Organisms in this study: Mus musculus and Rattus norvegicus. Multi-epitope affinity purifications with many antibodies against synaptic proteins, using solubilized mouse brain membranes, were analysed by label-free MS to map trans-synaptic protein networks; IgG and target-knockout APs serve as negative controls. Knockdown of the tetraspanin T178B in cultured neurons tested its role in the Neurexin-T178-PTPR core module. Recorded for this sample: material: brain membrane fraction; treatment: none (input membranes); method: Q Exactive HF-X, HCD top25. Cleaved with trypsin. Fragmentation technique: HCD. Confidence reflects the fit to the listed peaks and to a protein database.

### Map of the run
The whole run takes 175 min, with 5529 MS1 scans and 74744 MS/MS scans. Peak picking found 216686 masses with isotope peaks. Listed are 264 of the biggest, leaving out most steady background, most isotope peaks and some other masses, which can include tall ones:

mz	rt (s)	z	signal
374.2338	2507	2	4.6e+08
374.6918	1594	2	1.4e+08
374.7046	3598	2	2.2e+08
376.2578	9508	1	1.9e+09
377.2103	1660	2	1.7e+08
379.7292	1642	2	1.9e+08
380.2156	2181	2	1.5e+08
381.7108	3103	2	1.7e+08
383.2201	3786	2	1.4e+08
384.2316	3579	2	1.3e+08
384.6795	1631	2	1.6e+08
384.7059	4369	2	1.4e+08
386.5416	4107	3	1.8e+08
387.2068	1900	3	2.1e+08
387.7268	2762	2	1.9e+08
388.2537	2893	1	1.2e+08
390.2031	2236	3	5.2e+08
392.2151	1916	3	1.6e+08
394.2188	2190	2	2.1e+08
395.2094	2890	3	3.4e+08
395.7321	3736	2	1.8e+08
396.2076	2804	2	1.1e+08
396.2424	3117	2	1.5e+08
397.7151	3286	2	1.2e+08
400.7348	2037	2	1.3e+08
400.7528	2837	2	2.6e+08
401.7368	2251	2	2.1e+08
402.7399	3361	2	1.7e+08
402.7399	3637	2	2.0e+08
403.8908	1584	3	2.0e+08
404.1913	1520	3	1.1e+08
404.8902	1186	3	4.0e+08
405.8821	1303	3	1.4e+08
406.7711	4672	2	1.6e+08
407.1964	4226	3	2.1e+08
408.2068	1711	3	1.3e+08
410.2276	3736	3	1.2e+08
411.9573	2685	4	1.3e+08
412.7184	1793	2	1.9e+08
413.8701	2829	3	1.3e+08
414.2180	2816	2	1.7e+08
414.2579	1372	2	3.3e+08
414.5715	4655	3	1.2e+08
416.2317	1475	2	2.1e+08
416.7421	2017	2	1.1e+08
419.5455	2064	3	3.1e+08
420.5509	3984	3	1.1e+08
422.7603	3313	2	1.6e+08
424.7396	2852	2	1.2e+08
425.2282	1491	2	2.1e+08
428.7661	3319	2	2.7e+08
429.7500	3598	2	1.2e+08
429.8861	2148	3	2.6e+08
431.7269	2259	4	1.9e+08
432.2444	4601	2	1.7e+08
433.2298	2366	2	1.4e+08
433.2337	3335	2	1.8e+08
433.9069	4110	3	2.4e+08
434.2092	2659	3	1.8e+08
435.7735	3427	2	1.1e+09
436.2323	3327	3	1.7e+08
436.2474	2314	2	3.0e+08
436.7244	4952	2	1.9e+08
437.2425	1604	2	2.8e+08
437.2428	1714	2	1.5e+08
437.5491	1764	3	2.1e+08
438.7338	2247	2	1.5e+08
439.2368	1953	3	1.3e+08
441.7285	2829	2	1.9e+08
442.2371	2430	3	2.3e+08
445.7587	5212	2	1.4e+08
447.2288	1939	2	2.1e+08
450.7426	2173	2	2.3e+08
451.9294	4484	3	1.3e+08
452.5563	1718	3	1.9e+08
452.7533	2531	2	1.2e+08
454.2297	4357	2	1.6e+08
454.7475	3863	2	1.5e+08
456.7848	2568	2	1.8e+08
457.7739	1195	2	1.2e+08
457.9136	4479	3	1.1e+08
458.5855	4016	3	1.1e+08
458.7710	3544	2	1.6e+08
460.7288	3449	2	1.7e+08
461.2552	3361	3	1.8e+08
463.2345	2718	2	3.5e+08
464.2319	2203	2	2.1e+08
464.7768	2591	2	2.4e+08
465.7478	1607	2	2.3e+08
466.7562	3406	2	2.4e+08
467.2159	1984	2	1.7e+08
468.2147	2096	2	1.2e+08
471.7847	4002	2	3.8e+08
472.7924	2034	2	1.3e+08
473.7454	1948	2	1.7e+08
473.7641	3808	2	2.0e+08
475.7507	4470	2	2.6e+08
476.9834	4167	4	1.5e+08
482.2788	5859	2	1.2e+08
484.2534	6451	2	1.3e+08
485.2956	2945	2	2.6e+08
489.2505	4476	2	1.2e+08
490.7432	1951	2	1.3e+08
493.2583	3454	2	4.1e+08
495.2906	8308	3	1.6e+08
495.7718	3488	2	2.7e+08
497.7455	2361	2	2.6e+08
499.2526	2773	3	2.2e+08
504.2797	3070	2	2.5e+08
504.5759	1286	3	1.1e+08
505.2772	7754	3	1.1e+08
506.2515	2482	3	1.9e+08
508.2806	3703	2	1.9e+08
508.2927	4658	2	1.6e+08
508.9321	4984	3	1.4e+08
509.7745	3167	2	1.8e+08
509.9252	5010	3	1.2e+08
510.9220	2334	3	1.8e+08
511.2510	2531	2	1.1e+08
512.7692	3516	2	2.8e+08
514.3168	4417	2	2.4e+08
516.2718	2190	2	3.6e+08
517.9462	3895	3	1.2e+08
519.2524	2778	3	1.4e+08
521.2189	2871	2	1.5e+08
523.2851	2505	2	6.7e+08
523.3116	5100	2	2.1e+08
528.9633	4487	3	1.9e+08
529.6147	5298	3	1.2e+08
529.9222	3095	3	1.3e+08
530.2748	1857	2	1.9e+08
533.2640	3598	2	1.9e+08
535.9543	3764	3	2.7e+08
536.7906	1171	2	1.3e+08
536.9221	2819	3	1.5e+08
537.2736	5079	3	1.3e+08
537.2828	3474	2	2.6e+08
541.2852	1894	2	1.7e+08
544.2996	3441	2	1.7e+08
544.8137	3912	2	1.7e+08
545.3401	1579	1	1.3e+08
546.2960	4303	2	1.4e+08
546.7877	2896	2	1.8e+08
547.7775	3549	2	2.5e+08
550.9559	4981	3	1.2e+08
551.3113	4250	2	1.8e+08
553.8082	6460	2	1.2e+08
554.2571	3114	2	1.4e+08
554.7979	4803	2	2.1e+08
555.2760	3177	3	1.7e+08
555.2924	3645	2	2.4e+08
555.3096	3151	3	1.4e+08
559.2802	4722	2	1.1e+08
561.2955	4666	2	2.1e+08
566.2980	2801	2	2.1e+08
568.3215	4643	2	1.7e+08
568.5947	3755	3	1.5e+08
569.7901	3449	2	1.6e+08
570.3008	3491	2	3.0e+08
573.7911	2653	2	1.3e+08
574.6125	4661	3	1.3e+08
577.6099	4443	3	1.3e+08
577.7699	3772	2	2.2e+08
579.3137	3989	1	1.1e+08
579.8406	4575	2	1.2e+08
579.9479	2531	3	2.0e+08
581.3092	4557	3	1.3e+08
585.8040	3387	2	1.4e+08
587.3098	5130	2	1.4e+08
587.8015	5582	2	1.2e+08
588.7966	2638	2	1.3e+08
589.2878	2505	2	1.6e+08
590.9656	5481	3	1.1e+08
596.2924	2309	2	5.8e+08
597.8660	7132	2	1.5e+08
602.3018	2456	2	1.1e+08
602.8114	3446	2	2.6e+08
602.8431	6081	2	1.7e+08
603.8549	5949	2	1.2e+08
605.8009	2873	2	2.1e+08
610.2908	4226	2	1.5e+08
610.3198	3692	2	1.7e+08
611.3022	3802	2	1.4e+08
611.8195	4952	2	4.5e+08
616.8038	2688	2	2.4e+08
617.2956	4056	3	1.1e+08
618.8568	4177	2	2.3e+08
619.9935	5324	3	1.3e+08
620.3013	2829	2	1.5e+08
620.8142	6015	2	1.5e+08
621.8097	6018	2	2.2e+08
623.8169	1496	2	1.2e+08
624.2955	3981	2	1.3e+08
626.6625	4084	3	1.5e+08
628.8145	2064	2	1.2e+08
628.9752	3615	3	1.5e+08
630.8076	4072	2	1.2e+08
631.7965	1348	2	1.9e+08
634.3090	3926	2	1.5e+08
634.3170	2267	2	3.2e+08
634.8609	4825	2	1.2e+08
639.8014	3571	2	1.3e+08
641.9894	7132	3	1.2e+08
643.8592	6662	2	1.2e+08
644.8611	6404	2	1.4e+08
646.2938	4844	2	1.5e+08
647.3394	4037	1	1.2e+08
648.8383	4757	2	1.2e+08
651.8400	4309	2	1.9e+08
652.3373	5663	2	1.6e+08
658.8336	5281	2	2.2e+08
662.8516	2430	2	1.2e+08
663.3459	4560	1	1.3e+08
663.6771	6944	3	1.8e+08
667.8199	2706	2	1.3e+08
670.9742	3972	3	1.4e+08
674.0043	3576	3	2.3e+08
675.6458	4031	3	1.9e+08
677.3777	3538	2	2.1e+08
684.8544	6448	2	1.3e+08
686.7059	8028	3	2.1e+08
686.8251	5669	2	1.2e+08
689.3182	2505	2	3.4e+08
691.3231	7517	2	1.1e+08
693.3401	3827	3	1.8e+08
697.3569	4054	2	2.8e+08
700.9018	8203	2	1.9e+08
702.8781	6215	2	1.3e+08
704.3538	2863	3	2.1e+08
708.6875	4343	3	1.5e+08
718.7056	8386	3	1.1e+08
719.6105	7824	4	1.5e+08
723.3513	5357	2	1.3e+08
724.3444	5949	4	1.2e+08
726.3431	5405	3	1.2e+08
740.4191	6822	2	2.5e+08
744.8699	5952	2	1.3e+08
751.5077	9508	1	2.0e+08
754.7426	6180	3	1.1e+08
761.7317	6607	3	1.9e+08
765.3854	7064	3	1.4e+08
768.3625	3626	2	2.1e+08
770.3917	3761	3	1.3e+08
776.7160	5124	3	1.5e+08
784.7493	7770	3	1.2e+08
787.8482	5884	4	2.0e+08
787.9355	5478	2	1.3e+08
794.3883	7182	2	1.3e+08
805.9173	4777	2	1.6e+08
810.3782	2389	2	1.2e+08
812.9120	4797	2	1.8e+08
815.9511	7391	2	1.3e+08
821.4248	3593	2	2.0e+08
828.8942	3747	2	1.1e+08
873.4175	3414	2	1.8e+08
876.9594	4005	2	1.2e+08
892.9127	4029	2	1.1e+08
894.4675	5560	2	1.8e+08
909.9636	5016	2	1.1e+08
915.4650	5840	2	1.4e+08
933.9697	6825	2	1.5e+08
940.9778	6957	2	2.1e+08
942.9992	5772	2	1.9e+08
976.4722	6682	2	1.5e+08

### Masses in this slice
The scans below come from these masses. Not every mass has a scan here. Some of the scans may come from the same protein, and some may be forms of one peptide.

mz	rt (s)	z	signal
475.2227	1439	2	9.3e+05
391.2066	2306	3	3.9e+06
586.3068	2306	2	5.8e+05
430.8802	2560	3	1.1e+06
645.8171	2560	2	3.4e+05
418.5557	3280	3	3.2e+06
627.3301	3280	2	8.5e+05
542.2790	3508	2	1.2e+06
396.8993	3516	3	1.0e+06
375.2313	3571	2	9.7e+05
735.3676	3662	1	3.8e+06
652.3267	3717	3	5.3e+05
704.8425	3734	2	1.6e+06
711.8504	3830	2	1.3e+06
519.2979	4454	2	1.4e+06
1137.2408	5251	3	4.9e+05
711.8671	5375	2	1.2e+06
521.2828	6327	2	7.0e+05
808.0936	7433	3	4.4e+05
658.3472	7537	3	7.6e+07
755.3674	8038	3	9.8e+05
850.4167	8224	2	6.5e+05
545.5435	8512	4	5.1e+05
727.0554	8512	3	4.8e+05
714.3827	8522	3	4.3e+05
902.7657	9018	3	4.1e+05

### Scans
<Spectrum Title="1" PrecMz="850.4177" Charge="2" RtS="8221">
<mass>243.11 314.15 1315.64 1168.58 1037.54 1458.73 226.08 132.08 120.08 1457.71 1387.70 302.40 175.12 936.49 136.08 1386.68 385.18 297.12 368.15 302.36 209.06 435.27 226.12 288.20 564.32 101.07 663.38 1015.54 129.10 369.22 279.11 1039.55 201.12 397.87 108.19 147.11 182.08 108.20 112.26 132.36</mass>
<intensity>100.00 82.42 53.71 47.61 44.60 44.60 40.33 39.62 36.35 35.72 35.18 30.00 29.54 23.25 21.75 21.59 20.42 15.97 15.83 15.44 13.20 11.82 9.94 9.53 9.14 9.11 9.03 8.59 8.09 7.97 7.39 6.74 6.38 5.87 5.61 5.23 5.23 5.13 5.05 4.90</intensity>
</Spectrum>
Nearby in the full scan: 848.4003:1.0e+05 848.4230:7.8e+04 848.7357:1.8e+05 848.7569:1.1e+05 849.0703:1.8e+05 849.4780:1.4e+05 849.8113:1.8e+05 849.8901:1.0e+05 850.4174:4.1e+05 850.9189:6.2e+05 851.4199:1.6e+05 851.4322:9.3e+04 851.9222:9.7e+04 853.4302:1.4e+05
Ranking:
1. NQAAFMTSWVEFLR, very strong, 99%
Source protein: Sacsin (Sacs, Q9JLC8)
Fragment ions: 101.07 = imm Q, 120.08 = imm F, 175.12 = y1+, 226.08 = b2-NH3+, 243.11 = b2+, 279.11 = internal FM, 288.20 = y2+, 297.12 = b3-NH3+, 314.15 = b3+, 368.15 = b4-NH3+, 385.18 = b4+, 435.27 = y3+, 564.32 = y4+, 663.38 = y5+, 936.49 = y7+, 1037.54 = y8+, 1168.58 = y9+, 1315.64 = y10+, 1386.68 = y11+, 1387.70 = y11+ isotope, 1457.71 = y12+, 1458.73 = y12+ isotope

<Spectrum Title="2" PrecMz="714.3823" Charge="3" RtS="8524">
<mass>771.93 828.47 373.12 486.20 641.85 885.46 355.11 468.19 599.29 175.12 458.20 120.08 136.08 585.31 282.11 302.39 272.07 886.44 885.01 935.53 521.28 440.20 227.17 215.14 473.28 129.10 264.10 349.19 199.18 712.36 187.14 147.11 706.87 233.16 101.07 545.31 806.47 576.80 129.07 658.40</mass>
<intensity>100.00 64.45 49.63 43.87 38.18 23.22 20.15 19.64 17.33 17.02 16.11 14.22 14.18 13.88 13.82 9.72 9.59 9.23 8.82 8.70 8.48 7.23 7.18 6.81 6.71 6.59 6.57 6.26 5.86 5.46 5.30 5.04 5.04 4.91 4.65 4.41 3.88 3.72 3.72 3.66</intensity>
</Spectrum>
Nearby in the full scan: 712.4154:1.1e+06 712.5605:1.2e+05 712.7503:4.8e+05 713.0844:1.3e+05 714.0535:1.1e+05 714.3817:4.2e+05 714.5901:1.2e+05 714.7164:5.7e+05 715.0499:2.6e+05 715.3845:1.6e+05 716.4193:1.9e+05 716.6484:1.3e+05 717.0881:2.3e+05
Ranking:
1. [-17.0265]-QC[+57.0215]TLLLFLQRPWEVAQR, very strong, 99%
Source protein: Trafficking protein particle complex subunit 10 (Trappc10, Q3TLI0)
Fragment ions: 101.07 = imm Q, 120.08 = imm F, 175.12 = y1+, 187.14 = internal TL-CO, 199.18 = internal LL-CO, 215.14 = internal TL, 227.17 = internal LL, 272.07 = b2+, 355.11 = b3-H2O+, 373.12 = b3+, 458.20 = a4+, 468.19 = b4-H2O+, 473.28 = y4+, 486.20 = b4+, 521.28 = y8++, 545.31 = internal FLQR, 576.80 = y9-NH3++, 585.31 = y9++, 599.29 = b5+, 641.85 = y10++, 706.87 = y11-NH3++, 712.36 = b6+, 771.93 = y12++, 828.47 = y13++, 885.01 = y14++, 885.46 = y7+, 935.53 = y15++

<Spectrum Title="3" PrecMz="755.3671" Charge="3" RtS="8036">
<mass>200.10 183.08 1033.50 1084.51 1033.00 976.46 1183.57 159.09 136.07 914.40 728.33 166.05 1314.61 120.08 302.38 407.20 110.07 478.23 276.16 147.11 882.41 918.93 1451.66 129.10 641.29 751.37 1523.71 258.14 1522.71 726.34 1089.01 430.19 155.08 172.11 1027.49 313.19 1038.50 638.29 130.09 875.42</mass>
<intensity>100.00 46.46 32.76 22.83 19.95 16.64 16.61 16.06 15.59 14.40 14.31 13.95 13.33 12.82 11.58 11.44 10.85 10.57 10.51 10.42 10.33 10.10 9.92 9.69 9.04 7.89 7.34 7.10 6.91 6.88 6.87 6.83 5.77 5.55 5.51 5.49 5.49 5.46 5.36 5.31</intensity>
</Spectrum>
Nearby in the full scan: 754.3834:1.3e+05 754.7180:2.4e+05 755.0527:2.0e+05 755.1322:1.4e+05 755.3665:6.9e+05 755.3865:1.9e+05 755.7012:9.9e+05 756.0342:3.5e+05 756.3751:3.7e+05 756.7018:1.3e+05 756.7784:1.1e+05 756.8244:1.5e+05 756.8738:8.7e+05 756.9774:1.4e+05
Ranking:
1. AQIDSNIAHMVGLWSYAMEK, very strong, 99%
Source protein: Trafficking protein particle complex subunit 10 (Trappc10, Q3TLI0)
Fragment ions: 110.07 = imm H, 129.10 = y1-H2O+, 130.09 = y1-NH3+, 136.07 = imm Y, 147.11 = y1+, 159.09 = imm W, 172.11 = a2+, 183.08 = b2-NH3+, 200.10 = b2+, 258.14 = y2-H2O+, 276.16 = y2+, 313.19 = b3+, 407.20 = y3+, 430.19 = internal IDSN, 478.23 = y4+, 641.29 = y5+, 726.34 = y12++, 728.33 = y6+, 875.42 = y15++, 914.40 = y7+, 918.93 = y16++, 976.46 = y17++, 1027.49 = y8+, 1033.00 = y18++, 1033.50 = y18++ isotope, 1084.51 = y9+, 1183.57 = y10+, 1314.61 = y11+, 1451.66 = y12+, 1522.71 = y13+, 1523.71 = y13+ isotope

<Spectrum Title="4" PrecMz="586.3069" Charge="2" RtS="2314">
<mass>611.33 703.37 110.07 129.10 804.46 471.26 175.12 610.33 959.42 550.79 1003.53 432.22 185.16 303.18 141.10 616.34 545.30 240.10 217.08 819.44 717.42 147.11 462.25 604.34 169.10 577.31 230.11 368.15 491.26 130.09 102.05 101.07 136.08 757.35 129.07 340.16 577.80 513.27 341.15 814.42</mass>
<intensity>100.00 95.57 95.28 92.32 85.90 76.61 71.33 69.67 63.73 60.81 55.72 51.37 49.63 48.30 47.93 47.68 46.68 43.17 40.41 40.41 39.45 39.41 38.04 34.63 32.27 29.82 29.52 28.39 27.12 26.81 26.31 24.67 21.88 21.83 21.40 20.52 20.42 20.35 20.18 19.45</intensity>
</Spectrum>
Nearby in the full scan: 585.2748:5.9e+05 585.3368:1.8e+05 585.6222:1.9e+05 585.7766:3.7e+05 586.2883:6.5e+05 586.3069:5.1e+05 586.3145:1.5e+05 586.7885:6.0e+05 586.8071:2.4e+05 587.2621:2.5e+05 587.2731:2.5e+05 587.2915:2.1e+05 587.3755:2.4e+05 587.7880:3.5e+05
Ranking:
1. TEHSLLSAGTR, very strong, 99%
Source protein: Trafficking protein particle complex subunit 10 (Trappc10, Q3TLI0)
Fragment ions: 102.05 = imm E, 110.07 = imm H, 175.12 = y1+, 230.11 = internal AGT, 340.16 = a3+, 368.15 = b3+, 462.25 = y9-H2O++, 471.26 = y9++, 491.26 = y5+, 604.34 = y6+, 717.42 = y7+, 804.46 = y8+

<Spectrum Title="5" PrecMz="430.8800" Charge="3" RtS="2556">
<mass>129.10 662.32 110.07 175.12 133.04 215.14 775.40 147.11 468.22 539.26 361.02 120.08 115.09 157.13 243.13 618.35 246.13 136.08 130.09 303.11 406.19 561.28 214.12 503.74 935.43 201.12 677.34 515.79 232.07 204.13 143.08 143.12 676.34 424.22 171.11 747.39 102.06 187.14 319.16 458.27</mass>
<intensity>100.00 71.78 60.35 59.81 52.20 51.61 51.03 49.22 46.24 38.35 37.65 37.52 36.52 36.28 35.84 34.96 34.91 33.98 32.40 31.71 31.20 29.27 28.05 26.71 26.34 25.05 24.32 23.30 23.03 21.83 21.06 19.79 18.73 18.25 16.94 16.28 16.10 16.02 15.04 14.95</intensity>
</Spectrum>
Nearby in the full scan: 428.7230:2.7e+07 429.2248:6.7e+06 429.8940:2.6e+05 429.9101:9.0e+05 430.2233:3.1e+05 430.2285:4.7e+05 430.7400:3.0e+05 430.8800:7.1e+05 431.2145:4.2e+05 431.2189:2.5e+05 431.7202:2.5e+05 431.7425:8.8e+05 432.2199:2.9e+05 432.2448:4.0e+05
Ranking:
1. GGVAAC[+57.0215]ITHNYK, very strong, 99%
Source protein: Sacsin (Sacs, Q9JLC8)
Fragment ions: 110.07 = imm H, 129.10 = y1-H2O+, 130.09 = y1-NH3+, 133.04 = imm C(cam), 136.08 = imm Y, 147.11 = y1+, 214.12 = b3+, 303.11 = internal AAC[+57.0215], 424.22 = y3+, 468.22 = y7++, 503.74 = y8++, 539.26 = y9++, 561.28 = y4+, 662.32 = y5+, 775.40 = y6+, 935.43 = y7+

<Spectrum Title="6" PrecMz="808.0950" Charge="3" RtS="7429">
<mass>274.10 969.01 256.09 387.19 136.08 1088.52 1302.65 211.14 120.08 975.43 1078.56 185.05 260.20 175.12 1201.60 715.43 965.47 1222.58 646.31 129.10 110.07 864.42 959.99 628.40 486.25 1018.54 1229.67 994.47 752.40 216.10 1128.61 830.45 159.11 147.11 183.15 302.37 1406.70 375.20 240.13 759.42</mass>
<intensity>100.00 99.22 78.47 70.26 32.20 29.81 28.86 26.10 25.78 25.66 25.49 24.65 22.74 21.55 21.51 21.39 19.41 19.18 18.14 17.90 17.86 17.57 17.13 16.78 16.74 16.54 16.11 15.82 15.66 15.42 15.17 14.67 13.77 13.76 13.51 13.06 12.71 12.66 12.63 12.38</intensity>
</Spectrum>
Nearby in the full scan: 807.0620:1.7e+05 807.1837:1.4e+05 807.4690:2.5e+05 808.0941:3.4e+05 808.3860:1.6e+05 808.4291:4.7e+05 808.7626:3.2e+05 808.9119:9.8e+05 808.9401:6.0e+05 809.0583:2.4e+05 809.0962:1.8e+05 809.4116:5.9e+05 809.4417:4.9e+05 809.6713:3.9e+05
Ranking:
1. DSALVPLLSC[+57.0215]HTANIDSPASILK, strong, 90%
Source protein: Sacsin (Sacs, Q9JLC8)
Fragment ions: 110.07 = imm H, 129.10 = y1-H2O+, 147.11 = y1+, 185.05 = b2-H2O+, 256.09 = b3-H2O+, 260.20 = y2+, 274.10 = b3+, 387.19 = b4+, 486.25 = b5+, 628.40 = y6+, 715.43 = y7+, 830.45 = y8+, 959.99 = y18-H2O++, 969.01 = y18++, 1018.54 = y19++, 1128.61 = y11+, 1229.67 = y12+
Further peaks fit a co-eluting peptide: LPAASVLTDINFPMK, 2+, precursor 808.94. Ions: 211.14 = b2+, 375.20 = y3+, 864.42 = y7+, 965.47 = y8+, 1078.56 = y9+

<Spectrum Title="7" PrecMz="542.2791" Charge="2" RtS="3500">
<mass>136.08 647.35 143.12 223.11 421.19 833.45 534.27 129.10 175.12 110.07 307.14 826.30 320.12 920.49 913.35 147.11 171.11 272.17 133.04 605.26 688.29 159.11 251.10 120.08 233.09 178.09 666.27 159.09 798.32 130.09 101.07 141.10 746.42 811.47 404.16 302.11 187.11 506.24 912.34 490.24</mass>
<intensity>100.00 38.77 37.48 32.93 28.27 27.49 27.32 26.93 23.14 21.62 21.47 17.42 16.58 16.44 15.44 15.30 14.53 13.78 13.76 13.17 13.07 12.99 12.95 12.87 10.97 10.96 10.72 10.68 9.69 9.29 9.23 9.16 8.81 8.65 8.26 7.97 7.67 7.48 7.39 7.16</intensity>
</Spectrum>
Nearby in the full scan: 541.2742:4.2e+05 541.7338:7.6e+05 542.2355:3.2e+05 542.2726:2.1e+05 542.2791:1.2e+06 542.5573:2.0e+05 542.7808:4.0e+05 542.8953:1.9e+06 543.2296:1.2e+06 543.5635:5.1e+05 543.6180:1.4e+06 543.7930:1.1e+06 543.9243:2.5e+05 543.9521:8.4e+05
Ranking:
1. YSSVLLNC[+57.0215]K, very strong, 99%
Source protein: Sacsin (Sacs, Q9JLC8)
Fragment ions: 129.10 = y1-H2O+, 130.09 = y1-NH3+, 133.04 = imm C(cam), 136.08 = imm Y, 147.11 = y1+, 159.11 = internal SV-CO, 187.11 = internal SV, 223.11 = a2+, 233.09 = b2-H2O+, 251.10 = b2+, 307.14 = y2+, 320.12 = b3-H2O+, 404.16 = y3-NH3+, 421.19 = y3+, 534.27 = y4+, 647.35 = y5+, 746.42 = y6+, 833.45 = y7+, 920.49 = y8+

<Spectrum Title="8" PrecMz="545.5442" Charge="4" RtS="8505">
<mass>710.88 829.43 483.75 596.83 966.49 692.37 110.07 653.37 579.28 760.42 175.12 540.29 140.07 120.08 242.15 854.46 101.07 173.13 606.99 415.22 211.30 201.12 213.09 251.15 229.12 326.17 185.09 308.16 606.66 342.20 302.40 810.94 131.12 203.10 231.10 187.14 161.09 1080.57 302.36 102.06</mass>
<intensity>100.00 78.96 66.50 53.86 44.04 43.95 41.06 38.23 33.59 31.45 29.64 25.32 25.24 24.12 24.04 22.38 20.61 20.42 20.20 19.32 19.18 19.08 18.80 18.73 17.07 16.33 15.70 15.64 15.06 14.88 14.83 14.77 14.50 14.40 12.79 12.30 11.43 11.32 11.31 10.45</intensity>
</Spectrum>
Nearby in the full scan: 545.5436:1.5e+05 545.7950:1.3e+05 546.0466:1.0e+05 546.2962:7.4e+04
Ranking:
1. ETLQSTVDILLHHIFQER, very strong, 99%
Source protein: Sacsin (Sacs, Q9JLC8)
Fragment ions: 101.07 = imm Q, 102.06 = a1+, 110.07 = imm H, 120.08 = imm F, 173.13 = internal TV-CO, 175.12 = y1+, 201.12 = internal TV, 203.10 = a2+, 213.09 = b2-H2O+, 229.12 = internal DI, 231.10 = b2+, 242.15 = internal LQ, 251.15 = internal LH, 326.17 = b3-H2O+, 342.20 = internal DIL, 415.22 = y6++, 483.75 = y7++, 540.29 = y8++, 579.28 = y4+, 596.83 = y9++, 653.37 = y10++, 692.37 = y5+, 710.88 = y11++, 760.42 = y12++, 810.94 = y13++, 829.43 = y6+, 854.46 = y14++, 966.49 = y7+

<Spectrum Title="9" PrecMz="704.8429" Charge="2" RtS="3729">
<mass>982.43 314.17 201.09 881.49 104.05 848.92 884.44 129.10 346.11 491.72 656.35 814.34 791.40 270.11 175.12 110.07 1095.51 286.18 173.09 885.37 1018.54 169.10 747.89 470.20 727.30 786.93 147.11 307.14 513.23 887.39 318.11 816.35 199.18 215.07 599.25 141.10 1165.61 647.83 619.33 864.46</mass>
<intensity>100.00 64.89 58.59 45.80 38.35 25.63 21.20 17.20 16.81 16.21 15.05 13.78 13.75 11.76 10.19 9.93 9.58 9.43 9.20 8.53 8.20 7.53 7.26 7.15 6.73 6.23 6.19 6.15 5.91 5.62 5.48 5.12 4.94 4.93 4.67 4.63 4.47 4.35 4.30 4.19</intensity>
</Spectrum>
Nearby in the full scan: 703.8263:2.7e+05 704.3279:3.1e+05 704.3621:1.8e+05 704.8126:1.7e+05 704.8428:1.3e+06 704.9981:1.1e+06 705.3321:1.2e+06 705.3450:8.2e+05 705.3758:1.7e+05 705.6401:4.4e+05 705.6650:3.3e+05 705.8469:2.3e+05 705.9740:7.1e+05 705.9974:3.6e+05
Ranking:
1. AEILPASGAEYC[+57.0215]K, very strong, 99%
Source protein: Trafficking protein particle complex subunit 10 (Trappc10, Q3TLI0)
Fragment ions: 129.10 = y1-H2O+, 141.10 = internal PA-CO, 147.11 = y1+, 169.10 = internal PA, 173.09 = a2+, 201.09 = b2+, 286.18 = a3+, 307.14 = y2+, 314.17 = b3+, 470.20 = y3+, 491.72 = y9++, 513.23 = internal PASGAE, 599.25 = y4+, 727.30 = y6+, 814.34 = y7+, 885.37 = y8+, 982.43 = y9+, 1095.51 = y10+

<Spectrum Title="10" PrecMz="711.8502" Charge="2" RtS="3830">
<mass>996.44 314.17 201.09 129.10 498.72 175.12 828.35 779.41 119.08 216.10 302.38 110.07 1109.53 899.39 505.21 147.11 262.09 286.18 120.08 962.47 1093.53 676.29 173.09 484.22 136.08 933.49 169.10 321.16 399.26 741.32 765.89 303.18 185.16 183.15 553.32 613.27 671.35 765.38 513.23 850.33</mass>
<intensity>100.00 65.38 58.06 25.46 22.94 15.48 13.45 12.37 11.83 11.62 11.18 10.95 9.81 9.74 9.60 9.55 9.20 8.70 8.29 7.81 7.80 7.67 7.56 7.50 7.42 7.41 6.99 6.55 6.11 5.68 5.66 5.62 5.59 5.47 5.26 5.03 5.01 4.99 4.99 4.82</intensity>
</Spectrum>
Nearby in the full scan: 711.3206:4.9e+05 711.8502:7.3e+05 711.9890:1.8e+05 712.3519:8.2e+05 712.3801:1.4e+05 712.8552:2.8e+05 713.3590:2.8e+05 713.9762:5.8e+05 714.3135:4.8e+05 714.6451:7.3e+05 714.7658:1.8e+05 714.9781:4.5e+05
Relative to scan 9, the neutral mass is about 14.01 Da heavier. Recurring here: that scan's b2+, b3+ and y1+. Moved by the same mass: scan 9's y2+ to 321.16, y3+ to 484.22, y4+ to 613.27, y6+ to 741.32, y7+ to 828.35.
Ranking:
1. AEILPASGAEYC[+71.0371]K, strong, 90%
Source protein: Trafficking protein particle complex subunit 10 (Trappc10, Q3TLI0)
Fragment ions: 129.10 = y1-H2O+, 136.08 = imm Y, 147.11 = y1+, 169.10 = internal PA, 173.09 = a2+, 201.09 = b2+, 216.10 = internal ASG, 286.18 = a3+, 314.17 = b3+, 321.16 = y2+, 484.22 = y3+, 498.72 = y9++, 513.23 = internal PASGAE, 613.27 = y4+, 741.32 = y6+, 828.35 = y7+, 899.39 = y8+, 996.44 = y9+, 1109.53 = y10+

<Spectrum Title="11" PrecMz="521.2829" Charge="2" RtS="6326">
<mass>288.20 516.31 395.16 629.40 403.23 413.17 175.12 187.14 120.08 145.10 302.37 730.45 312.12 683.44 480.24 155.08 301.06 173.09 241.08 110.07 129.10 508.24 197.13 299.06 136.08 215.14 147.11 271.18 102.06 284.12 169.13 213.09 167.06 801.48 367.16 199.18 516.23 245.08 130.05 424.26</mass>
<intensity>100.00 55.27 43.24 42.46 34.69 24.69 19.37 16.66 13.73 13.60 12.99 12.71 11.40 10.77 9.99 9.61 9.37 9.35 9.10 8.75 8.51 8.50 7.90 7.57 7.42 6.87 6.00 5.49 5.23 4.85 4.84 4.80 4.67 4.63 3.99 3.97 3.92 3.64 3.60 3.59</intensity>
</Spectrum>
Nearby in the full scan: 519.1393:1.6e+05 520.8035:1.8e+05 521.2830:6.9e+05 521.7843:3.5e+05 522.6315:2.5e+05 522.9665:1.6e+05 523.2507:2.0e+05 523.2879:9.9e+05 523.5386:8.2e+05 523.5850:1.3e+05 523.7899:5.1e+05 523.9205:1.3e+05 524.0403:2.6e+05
Ranking:
1. [-17.0265]-QEATLLDLR, very strong, 99%
Source protein: Trafficking protein particle complex subunit 10 (Trappc10, Q3TLI0)
Fragment ions: 102.06 = imm E, 145.10 = internal AT-CO, 155.08 = internal AT-H2O, 173.09 = internal AT, 175.12 = y1+, 187.14 = internal TL-CO, 197.13 = internal TL-H2O, 213.09 = a2+, 215.14 = internal TL, 241.08 = b2+, 271.18 = y2-NH3+, 284.12 = a3+, 288.20 = y2+, 312.12 = b3+, 395.16 = b4-H2O+, 403.23 = y3+, 413.17 = b4+, 508.24 = b5-H2O+, 516.31 = y4+, 629.40 = y5+, 730.45 = y6+, 801.48 = y7+

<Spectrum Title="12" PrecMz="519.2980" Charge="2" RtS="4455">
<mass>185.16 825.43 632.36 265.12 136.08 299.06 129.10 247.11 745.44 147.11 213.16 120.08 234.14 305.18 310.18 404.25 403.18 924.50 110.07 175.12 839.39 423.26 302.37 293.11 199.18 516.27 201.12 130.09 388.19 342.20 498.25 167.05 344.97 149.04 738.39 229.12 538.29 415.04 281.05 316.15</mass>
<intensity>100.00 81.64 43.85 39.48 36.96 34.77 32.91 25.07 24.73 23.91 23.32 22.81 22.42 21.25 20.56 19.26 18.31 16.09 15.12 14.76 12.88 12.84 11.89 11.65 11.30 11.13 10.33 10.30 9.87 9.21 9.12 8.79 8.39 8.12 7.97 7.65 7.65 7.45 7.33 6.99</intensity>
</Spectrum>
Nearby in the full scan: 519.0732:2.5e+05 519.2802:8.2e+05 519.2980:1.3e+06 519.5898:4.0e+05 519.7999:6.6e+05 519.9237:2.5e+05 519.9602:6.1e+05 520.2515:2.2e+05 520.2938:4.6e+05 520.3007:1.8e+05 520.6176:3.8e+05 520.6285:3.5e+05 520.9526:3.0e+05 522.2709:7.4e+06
Ranking:
1. IVSSLDLYK, very strong, 99%
Source protein: Sacsin (Sacs, Q9JLC8)
Fragment ions: 129.10 = y1-H2O+, 130.09 = y1-NH3+, 136.08 = imm Y, 147.11 = y1+, 185.16 = a2+, 201.12 = internal SL, 213.16 = b2+, 229.12 = internal LD, 310.18 = y2+, 316.15 = internal SLD, 342.20 = internal LDL, 403.18 = internal SSLD, 423.26 = y3+, 538.29 = y4+, 825.43 = y7+, 924.50 = y8+

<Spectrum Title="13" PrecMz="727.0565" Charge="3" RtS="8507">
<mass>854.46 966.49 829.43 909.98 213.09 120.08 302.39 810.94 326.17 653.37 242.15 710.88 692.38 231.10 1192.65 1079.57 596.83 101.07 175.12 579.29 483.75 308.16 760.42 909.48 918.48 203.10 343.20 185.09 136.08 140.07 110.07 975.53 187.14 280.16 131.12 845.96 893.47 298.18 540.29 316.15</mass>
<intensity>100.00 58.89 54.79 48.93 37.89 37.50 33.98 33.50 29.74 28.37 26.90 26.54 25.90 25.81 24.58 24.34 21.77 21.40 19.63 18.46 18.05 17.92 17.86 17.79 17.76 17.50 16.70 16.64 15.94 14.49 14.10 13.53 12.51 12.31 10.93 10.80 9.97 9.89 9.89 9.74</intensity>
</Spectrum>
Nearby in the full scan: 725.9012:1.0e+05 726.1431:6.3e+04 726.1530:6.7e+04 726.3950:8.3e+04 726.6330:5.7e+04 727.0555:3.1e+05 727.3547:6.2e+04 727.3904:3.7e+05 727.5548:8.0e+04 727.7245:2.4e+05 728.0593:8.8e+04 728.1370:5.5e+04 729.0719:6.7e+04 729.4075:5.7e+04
The same neutral mass as scan 8, at another charge and at about the same time. Shared peaks include that scan's y7++, y8++, y9++, y10++, y11++, y12++, y13++ and y14++.
Ranking:
1. ETLQSTVDILLHHIFQER, very strong, 99%
Source protein: Sacsin (Sacs, Q9JLC8)
Fragment ions: 101.07 = imm Q, 110.07 = imm H, 120.08 = imm F, 175.12 = y1+, 203.10 = a2+, 213.09 = b2-H2O+, 231.10 = b2+, 242.15 = internal LQ, 316.15 = internal TVD, 326.17 = b3-H2O+, 343.20 = internal TLQ, 483.75 = y7++, 540.29 = y8++, 579.29 = y4+, 596.83 = y9++, 653.37 = y10++, 692.38 = y5+, 710.88 = y11++, 760.42 = y12++, 810.94 = y13++, 829.43 = y6+, 854.46 = y14++, 909.48 = y15-H2O++, 909.98 = y15-NH3++, 918.48 = y15++, 966.49 = y7+, 1079.57 = y8+, 1192.65 = y9+

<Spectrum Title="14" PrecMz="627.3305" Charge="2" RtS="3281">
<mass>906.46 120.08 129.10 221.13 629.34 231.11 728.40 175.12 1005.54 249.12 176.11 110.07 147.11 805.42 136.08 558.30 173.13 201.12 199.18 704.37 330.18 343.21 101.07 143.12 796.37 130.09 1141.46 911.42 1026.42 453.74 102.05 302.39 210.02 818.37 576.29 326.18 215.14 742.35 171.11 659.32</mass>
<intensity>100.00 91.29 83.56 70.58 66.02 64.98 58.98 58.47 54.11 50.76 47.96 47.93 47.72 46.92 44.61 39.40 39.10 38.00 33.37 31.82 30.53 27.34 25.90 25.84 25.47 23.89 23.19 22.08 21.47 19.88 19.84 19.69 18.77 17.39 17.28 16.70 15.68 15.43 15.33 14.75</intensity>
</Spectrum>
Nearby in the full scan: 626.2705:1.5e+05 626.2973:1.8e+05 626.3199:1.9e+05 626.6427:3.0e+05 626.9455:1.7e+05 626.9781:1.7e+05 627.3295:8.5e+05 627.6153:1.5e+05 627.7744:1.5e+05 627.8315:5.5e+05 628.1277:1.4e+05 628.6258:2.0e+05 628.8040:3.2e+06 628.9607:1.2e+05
Ranking:
1. FTVTTGHYTVK, very strong, 99%
Source protein: Trafficking protein particle complex subunit 10 (Trappc10, Q3TLI0)
Fragment ions: 110.07 = imm H, 120.08 = imm F, 129.10 = y1-H2O+, 130.09 = y1-NH3+, 136.08 = imm Y, 147.11 = y1+, 173.13 = internal TV-CO, 201.12 = internal TV, 221.13 = a2+, 231.11 = b2-H2O+, 249.12 = b2+, 330.18 = b3-H2O+, 453.74 = y8++, 629.34 = y5-H2O+, 704.37 = y6+, 805.42 = y7+, 906.46 = y8+, 1005.54 = y9+
Further peaks fit a co-eluting peptide: IDDDGYLC[+57.0215]QR, 2+, precursor 627.77. Ions: 175.12 = y1+, 576.29 = y4+, 796.37 = y6+, 1026.42 = y8+, 1141.46 = y9+

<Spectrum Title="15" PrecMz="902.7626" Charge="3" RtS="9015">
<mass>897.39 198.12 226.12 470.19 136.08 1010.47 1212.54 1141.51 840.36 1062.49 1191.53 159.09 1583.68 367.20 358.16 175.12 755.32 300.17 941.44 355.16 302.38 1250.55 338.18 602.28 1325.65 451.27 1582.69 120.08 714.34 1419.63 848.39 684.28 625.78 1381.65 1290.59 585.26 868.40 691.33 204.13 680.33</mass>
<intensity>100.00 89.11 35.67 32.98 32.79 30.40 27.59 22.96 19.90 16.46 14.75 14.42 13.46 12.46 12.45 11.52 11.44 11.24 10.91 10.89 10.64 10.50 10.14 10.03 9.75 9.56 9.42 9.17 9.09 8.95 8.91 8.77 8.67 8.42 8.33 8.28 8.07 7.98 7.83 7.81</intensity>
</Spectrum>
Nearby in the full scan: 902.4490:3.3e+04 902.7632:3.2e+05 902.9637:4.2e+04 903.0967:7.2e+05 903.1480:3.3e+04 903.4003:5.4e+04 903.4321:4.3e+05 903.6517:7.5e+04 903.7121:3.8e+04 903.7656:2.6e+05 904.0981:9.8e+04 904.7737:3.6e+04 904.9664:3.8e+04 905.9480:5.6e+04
Ranking:
1. SATDNLISDTSYLIAMLGC[+57.0215]NDIYR, strong, 90%
Source protein: Sacsin (Sacs, Q9JLC8)
Fragment ions: 136.08 = imm Y, 175.12 = y1+, 338.18 = y2+, 451.27 = y3+, 585.26 = b6-NH3+, 602.28 = b6+, 680.33 = y5+, 840.36 = y6+, 897.39 = y7+, 1010.47 = y8+, 1141.51 = y9+, 1212.54 = y10+, 1250.55 = b12-H2O+, 1325.65 = y11+, 1381.65 = b13+

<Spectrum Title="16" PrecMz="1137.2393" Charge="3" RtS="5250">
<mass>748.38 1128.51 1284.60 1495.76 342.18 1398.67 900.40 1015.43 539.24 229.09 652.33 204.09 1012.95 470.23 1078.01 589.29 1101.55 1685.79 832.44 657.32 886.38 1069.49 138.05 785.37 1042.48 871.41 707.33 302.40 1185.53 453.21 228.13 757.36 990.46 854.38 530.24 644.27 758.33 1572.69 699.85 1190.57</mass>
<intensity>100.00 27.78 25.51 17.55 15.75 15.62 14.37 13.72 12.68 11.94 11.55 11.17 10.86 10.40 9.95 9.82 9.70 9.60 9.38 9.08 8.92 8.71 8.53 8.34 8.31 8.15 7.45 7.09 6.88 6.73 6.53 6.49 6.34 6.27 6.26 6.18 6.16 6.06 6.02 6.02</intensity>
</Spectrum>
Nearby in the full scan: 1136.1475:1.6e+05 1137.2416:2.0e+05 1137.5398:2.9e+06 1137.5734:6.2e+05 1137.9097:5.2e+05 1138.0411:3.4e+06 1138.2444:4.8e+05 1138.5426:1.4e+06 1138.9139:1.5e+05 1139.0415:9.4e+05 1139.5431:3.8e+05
Ranking:
1. EQVVTPPAASDIPADSPAPAPPGPTGSAGPPGPPGPR, weak, 60%
Source protein: SH3-containing GRB2-like protein 3-interacting protein 1 (Sgip1, Q8VD37), if the peptide is right
Fragment ions: 539.24 = internal PPAASD, 699.85 = y16++, 748.38 = y17++, 832.44 = y19++, 1101.55 = y25++, 1190.57 = b12-H2O+, 1284.60 = y15-NH3+, 1398.67 = y16+, 1495.76 = y17+

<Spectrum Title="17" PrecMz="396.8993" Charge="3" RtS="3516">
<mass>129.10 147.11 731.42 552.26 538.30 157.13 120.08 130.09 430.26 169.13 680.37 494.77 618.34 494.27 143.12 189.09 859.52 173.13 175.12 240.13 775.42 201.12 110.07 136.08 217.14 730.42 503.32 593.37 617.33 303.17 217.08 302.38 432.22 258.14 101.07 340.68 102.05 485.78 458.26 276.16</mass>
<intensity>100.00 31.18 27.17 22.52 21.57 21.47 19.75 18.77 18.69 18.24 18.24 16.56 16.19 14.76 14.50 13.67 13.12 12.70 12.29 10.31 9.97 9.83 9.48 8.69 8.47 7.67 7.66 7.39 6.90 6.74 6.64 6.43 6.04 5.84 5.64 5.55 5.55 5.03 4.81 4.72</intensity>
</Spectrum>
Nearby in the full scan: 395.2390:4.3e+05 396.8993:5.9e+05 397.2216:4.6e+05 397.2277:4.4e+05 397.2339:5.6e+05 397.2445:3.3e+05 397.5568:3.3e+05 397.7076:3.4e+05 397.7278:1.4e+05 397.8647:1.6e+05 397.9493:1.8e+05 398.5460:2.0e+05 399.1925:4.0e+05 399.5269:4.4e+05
Ranking:
1. ISEKLDSLGVK, very strong, 99%
Source protein: Sacsin (Sacs, Q9JLC8)
Fragment ions: 102.05 = imm E, 129.10 = y1-H2O+, 130.09 = y1-NH3+, 147.11 = y1+, 173.13 = a2+, 201.12 = b2+, 240.13 = internal SLG-H2O, 258.14 = internal SLG, 430.26 = y8++, 458.26 = b4+, 485.78 = y9-H2O++, 503.32 = y5+, 538.30 = y10++, 618.34 = y6+, 731.42 = y7+, 859.52 = y8+

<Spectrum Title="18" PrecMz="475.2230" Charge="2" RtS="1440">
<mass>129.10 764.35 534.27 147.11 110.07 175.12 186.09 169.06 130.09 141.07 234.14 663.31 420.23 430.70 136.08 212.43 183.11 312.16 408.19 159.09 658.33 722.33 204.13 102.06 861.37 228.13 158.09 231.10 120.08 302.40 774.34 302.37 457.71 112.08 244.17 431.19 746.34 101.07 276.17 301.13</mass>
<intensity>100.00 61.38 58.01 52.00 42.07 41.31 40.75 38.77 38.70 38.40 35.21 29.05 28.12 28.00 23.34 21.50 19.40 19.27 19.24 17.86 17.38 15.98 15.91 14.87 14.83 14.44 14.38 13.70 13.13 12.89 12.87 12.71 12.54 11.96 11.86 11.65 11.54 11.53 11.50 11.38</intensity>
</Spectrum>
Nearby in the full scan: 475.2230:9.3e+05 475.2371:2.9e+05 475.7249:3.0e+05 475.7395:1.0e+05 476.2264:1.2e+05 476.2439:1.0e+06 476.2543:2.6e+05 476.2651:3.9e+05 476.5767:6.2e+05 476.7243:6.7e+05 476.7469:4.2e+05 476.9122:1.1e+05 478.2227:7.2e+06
Ranking:
1. ANTENWSK, very strong, 99%
Source protein: Sacsin (Sacs, Q9JLC8)
Fragment ions: 102.06 = imm E, 129.10 = y1-H2O+, 130.09 = y1-NH3+, 147.11 = y1+, 158.09 = a2+, 159.09 = imm W, 169.06 = b2-NH3+, 186.09 = b2+, 231.10 = internal TE, 234.14 = y2+, 301.13 = internal NW, 420.23 = y3+, 430.70 = y7-H2O++, 431.19 = y7-NH3++, 534.27 = y4+, 663.31 = y5+, 746.34 = y6-H2O+, 764.35 = y6+, 861.37 = y7-NH3+

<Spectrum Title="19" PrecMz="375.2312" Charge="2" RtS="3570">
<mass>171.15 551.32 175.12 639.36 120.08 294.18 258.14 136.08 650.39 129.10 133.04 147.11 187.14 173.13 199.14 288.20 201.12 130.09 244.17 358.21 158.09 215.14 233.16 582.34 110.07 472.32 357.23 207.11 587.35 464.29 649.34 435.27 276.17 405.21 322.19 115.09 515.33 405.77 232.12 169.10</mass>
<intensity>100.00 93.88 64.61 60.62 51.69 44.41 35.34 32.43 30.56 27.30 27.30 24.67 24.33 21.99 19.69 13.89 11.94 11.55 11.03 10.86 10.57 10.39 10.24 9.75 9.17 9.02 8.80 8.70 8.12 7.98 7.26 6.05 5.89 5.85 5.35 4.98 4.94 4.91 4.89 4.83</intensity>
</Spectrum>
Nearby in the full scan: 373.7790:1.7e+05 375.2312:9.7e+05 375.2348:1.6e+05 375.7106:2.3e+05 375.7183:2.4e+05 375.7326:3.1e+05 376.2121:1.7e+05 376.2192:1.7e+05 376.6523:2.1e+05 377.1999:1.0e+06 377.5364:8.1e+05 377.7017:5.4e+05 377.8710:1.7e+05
Ranking:
1. VVSGLFK, very strong, 99%
Source protein: Sacsin (Sacs, Q9JLC8)
Fragment ions: 120.08 = imm F, 129.10 = y1-H2O+, 130.09 = y1-NH3+, 147.11 = y1+, 171.15 = a2+, 199.14 = b2+, 258.14 = internal SGL, 276.17 = y2-H2O+, 294.18 = y2+, 405.21 = internal SGLF, 464.29 = y4+, 551.32 = y5+, 650.39 = y6+

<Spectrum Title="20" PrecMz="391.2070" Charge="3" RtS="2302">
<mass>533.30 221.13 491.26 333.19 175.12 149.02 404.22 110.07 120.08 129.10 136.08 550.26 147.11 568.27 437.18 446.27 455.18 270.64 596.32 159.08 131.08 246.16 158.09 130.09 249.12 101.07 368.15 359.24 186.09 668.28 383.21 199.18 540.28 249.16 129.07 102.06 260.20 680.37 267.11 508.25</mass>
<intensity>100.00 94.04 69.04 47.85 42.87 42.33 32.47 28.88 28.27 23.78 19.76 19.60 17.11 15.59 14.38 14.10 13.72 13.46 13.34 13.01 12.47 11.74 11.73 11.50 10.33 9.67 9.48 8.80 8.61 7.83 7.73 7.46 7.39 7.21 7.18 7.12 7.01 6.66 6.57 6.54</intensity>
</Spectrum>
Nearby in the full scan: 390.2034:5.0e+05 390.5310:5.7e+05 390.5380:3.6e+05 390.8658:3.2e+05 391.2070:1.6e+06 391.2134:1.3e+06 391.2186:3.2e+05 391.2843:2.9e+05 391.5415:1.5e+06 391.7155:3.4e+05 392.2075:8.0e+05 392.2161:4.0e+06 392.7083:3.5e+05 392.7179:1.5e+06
Same neutral mass as scan 4, in a different charge state and at about the same time. Recurring here: that scan's b3+, y1+ and y5+.
Ranking:
1. TEHSLLSAGTR, very strong, 99%
Source protein: Trafficking protein particle complex subunit 10 (Trappc10, Q3TLI0)
Fragment ions: 102.06 = imm E, 110.07 = imm H, 158.09 = y1-NH3+, 175.12 = y1+, 333.19 = y3+, 368.15 = b3+, 404.22 = y4+, 437.18 = b4-H2O+, 455.18 = b4+, 491.26 = y5+, 540.28 = a5+, 550.26 = b5-H2O+, 568.27 = b5+

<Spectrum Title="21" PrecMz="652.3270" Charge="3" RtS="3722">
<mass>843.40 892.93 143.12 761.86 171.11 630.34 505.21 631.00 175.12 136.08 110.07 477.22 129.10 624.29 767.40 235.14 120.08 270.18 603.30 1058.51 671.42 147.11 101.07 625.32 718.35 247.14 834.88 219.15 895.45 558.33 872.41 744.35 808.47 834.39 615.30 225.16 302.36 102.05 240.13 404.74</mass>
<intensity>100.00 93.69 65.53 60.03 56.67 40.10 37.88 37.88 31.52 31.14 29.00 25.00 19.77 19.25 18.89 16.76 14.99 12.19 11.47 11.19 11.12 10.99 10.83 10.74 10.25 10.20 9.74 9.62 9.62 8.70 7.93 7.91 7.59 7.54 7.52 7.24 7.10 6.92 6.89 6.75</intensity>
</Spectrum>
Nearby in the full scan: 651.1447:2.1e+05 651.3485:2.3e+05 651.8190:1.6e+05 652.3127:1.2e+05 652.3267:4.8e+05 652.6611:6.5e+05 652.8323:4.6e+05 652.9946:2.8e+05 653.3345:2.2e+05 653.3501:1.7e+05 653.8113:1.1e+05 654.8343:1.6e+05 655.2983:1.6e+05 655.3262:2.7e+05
Ranking:
1. AVVYSNTREEC[+57.0215]SSALLR, weak, 50%
2. AVVYSNSREEC[+57.0215]STALLR, weak, 40%
Another sequence also explains some of the peaks.
Fragment ions, assuming the first: 102.05 = imm E, 136.08 = imm Y, 143.12 = a2+, 171.11 = b2+, 175.12 = y1+, 270.18 = b3+, 718.35 = y12++, 761.86 = y13++, 834.39 = b15++, 834.88 = y14-NH3++, 843.40 = y14++, 892.93 = y15++

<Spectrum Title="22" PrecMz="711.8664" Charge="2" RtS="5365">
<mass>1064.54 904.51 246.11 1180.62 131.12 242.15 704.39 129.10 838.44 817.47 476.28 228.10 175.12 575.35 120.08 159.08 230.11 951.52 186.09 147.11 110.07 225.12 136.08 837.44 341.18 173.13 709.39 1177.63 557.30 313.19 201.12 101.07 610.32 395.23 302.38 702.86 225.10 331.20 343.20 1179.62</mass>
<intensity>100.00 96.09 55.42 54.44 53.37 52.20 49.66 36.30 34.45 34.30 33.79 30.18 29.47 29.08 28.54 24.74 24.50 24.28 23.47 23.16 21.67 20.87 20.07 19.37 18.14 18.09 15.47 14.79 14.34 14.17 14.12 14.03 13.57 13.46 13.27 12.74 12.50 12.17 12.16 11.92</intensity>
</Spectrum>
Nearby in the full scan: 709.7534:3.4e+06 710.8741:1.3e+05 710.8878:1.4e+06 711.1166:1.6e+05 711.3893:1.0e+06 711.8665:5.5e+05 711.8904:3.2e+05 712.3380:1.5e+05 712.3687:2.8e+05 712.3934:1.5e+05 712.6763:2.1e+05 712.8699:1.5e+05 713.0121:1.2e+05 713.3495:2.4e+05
Ranking:
1. TGSLC[+57.0215]SLEVSITR, very strong, 99%
Source protein: Trafficking protein particle complex subunit 10 (Trappc10, Q3TLI0)
Fragment ions: 159.08 = b2+, 173.13 = internal SL-CO, 175.12 = y1+, 201.12 = internal SL, 228.10 = b3-H2O+, 246.11 = b3+, 341.18 = b4-H2O+, 476.28 = y4+, 575.35 = y5+, 702.86 = prec-H2O++, 704.39 = y6+, 817.47 = y7+, 904.51 = y8+, 1064.54 = y9+, 1177.63 = y10+

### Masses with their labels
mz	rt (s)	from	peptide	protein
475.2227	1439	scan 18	ANTENWSK	Sacs
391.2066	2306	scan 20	TEHSLLSAGTR	Trappc10
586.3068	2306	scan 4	TEHSLLSAGTR	Trappc10
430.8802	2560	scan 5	GGVAAC[+57.0215]ITHNYK	Sacs
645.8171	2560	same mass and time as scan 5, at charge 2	GGVAAC[+57.0215]ITHNYK	Sacs
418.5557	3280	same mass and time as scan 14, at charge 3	FTVTTGHYTVK	Trappc10
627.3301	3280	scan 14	FTVTTGHYTVK	Trappc10
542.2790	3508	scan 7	YSSVLLNC[+57.0215]K	Sacs
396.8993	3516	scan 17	ISEKLDSLGVK	Sacs
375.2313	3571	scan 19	VVSGLFK	Sacs
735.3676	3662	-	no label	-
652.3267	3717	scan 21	AVVYSNTREEC[+57.0215]SSALLR (uncertain)	-
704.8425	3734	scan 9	AEILPASGAEYC[+57.0215]K	Trappc10
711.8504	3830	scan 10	AEILPASGAEYC[+71.0371]K	Trappc10
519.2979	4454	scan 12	IVSSLDLYK	Sacs
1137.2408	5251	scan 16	EQVVTPPAASDIPADSPAPAPPGPTGSAGPPGPPGPR (uncertain)	Sgip1, if the peptide is right
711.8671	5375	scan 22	TGSLC[+57.0215]SLEVSITR	Trappc10
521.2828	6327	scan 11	[-17.0265]-QEATLLDLR	Trappc10
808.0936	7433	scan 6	DSALVPLLSC[+57.0215]HTANIDSPASILK	Sacs
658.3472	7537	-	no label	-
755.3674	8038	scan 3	AQIDSNIAHMVGLWSYAMEK	Trappc10
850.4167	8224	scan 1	NQAAFMTSWVEFLR	Sacs
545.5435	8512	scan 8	ETLQSTVDILLHHIFQER	Sacs
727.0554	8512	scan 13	ETLQSTVDILLHHIFQER	Sacs
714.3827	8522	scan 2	[-17.0265]-QC[+57.0215]TLLLFLQRPWEVAQR	Trappc10
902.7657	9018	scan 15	SATDNLISDTSYLIAMLGC[+57.0215]NDIYR	Sacs

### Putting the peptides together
- Scans 1, 5, 6, 7, 8, 12, 13, 15, 17, 18 and 19: 10 peptides of Sacsin (Sacs, Q9JLC8). These scans cover residues 2853-2864, 3198-3206, 3343-3365, 3576-3589, 3613-3638, 3882-3888, 4110-4144 and 4238-4246 of its 4582 residues.
- Scans 2, 3, 4, 9, 10, 11, 14, 20 and 22: 7 peptides of Trafficking protein particle complex subunit 10 (Trappc10, Q3TLI0). These scans cover residues 299-307, 314-330, 376-395, 805-815, 946-956 and 1062-1087 of its 1258 residues.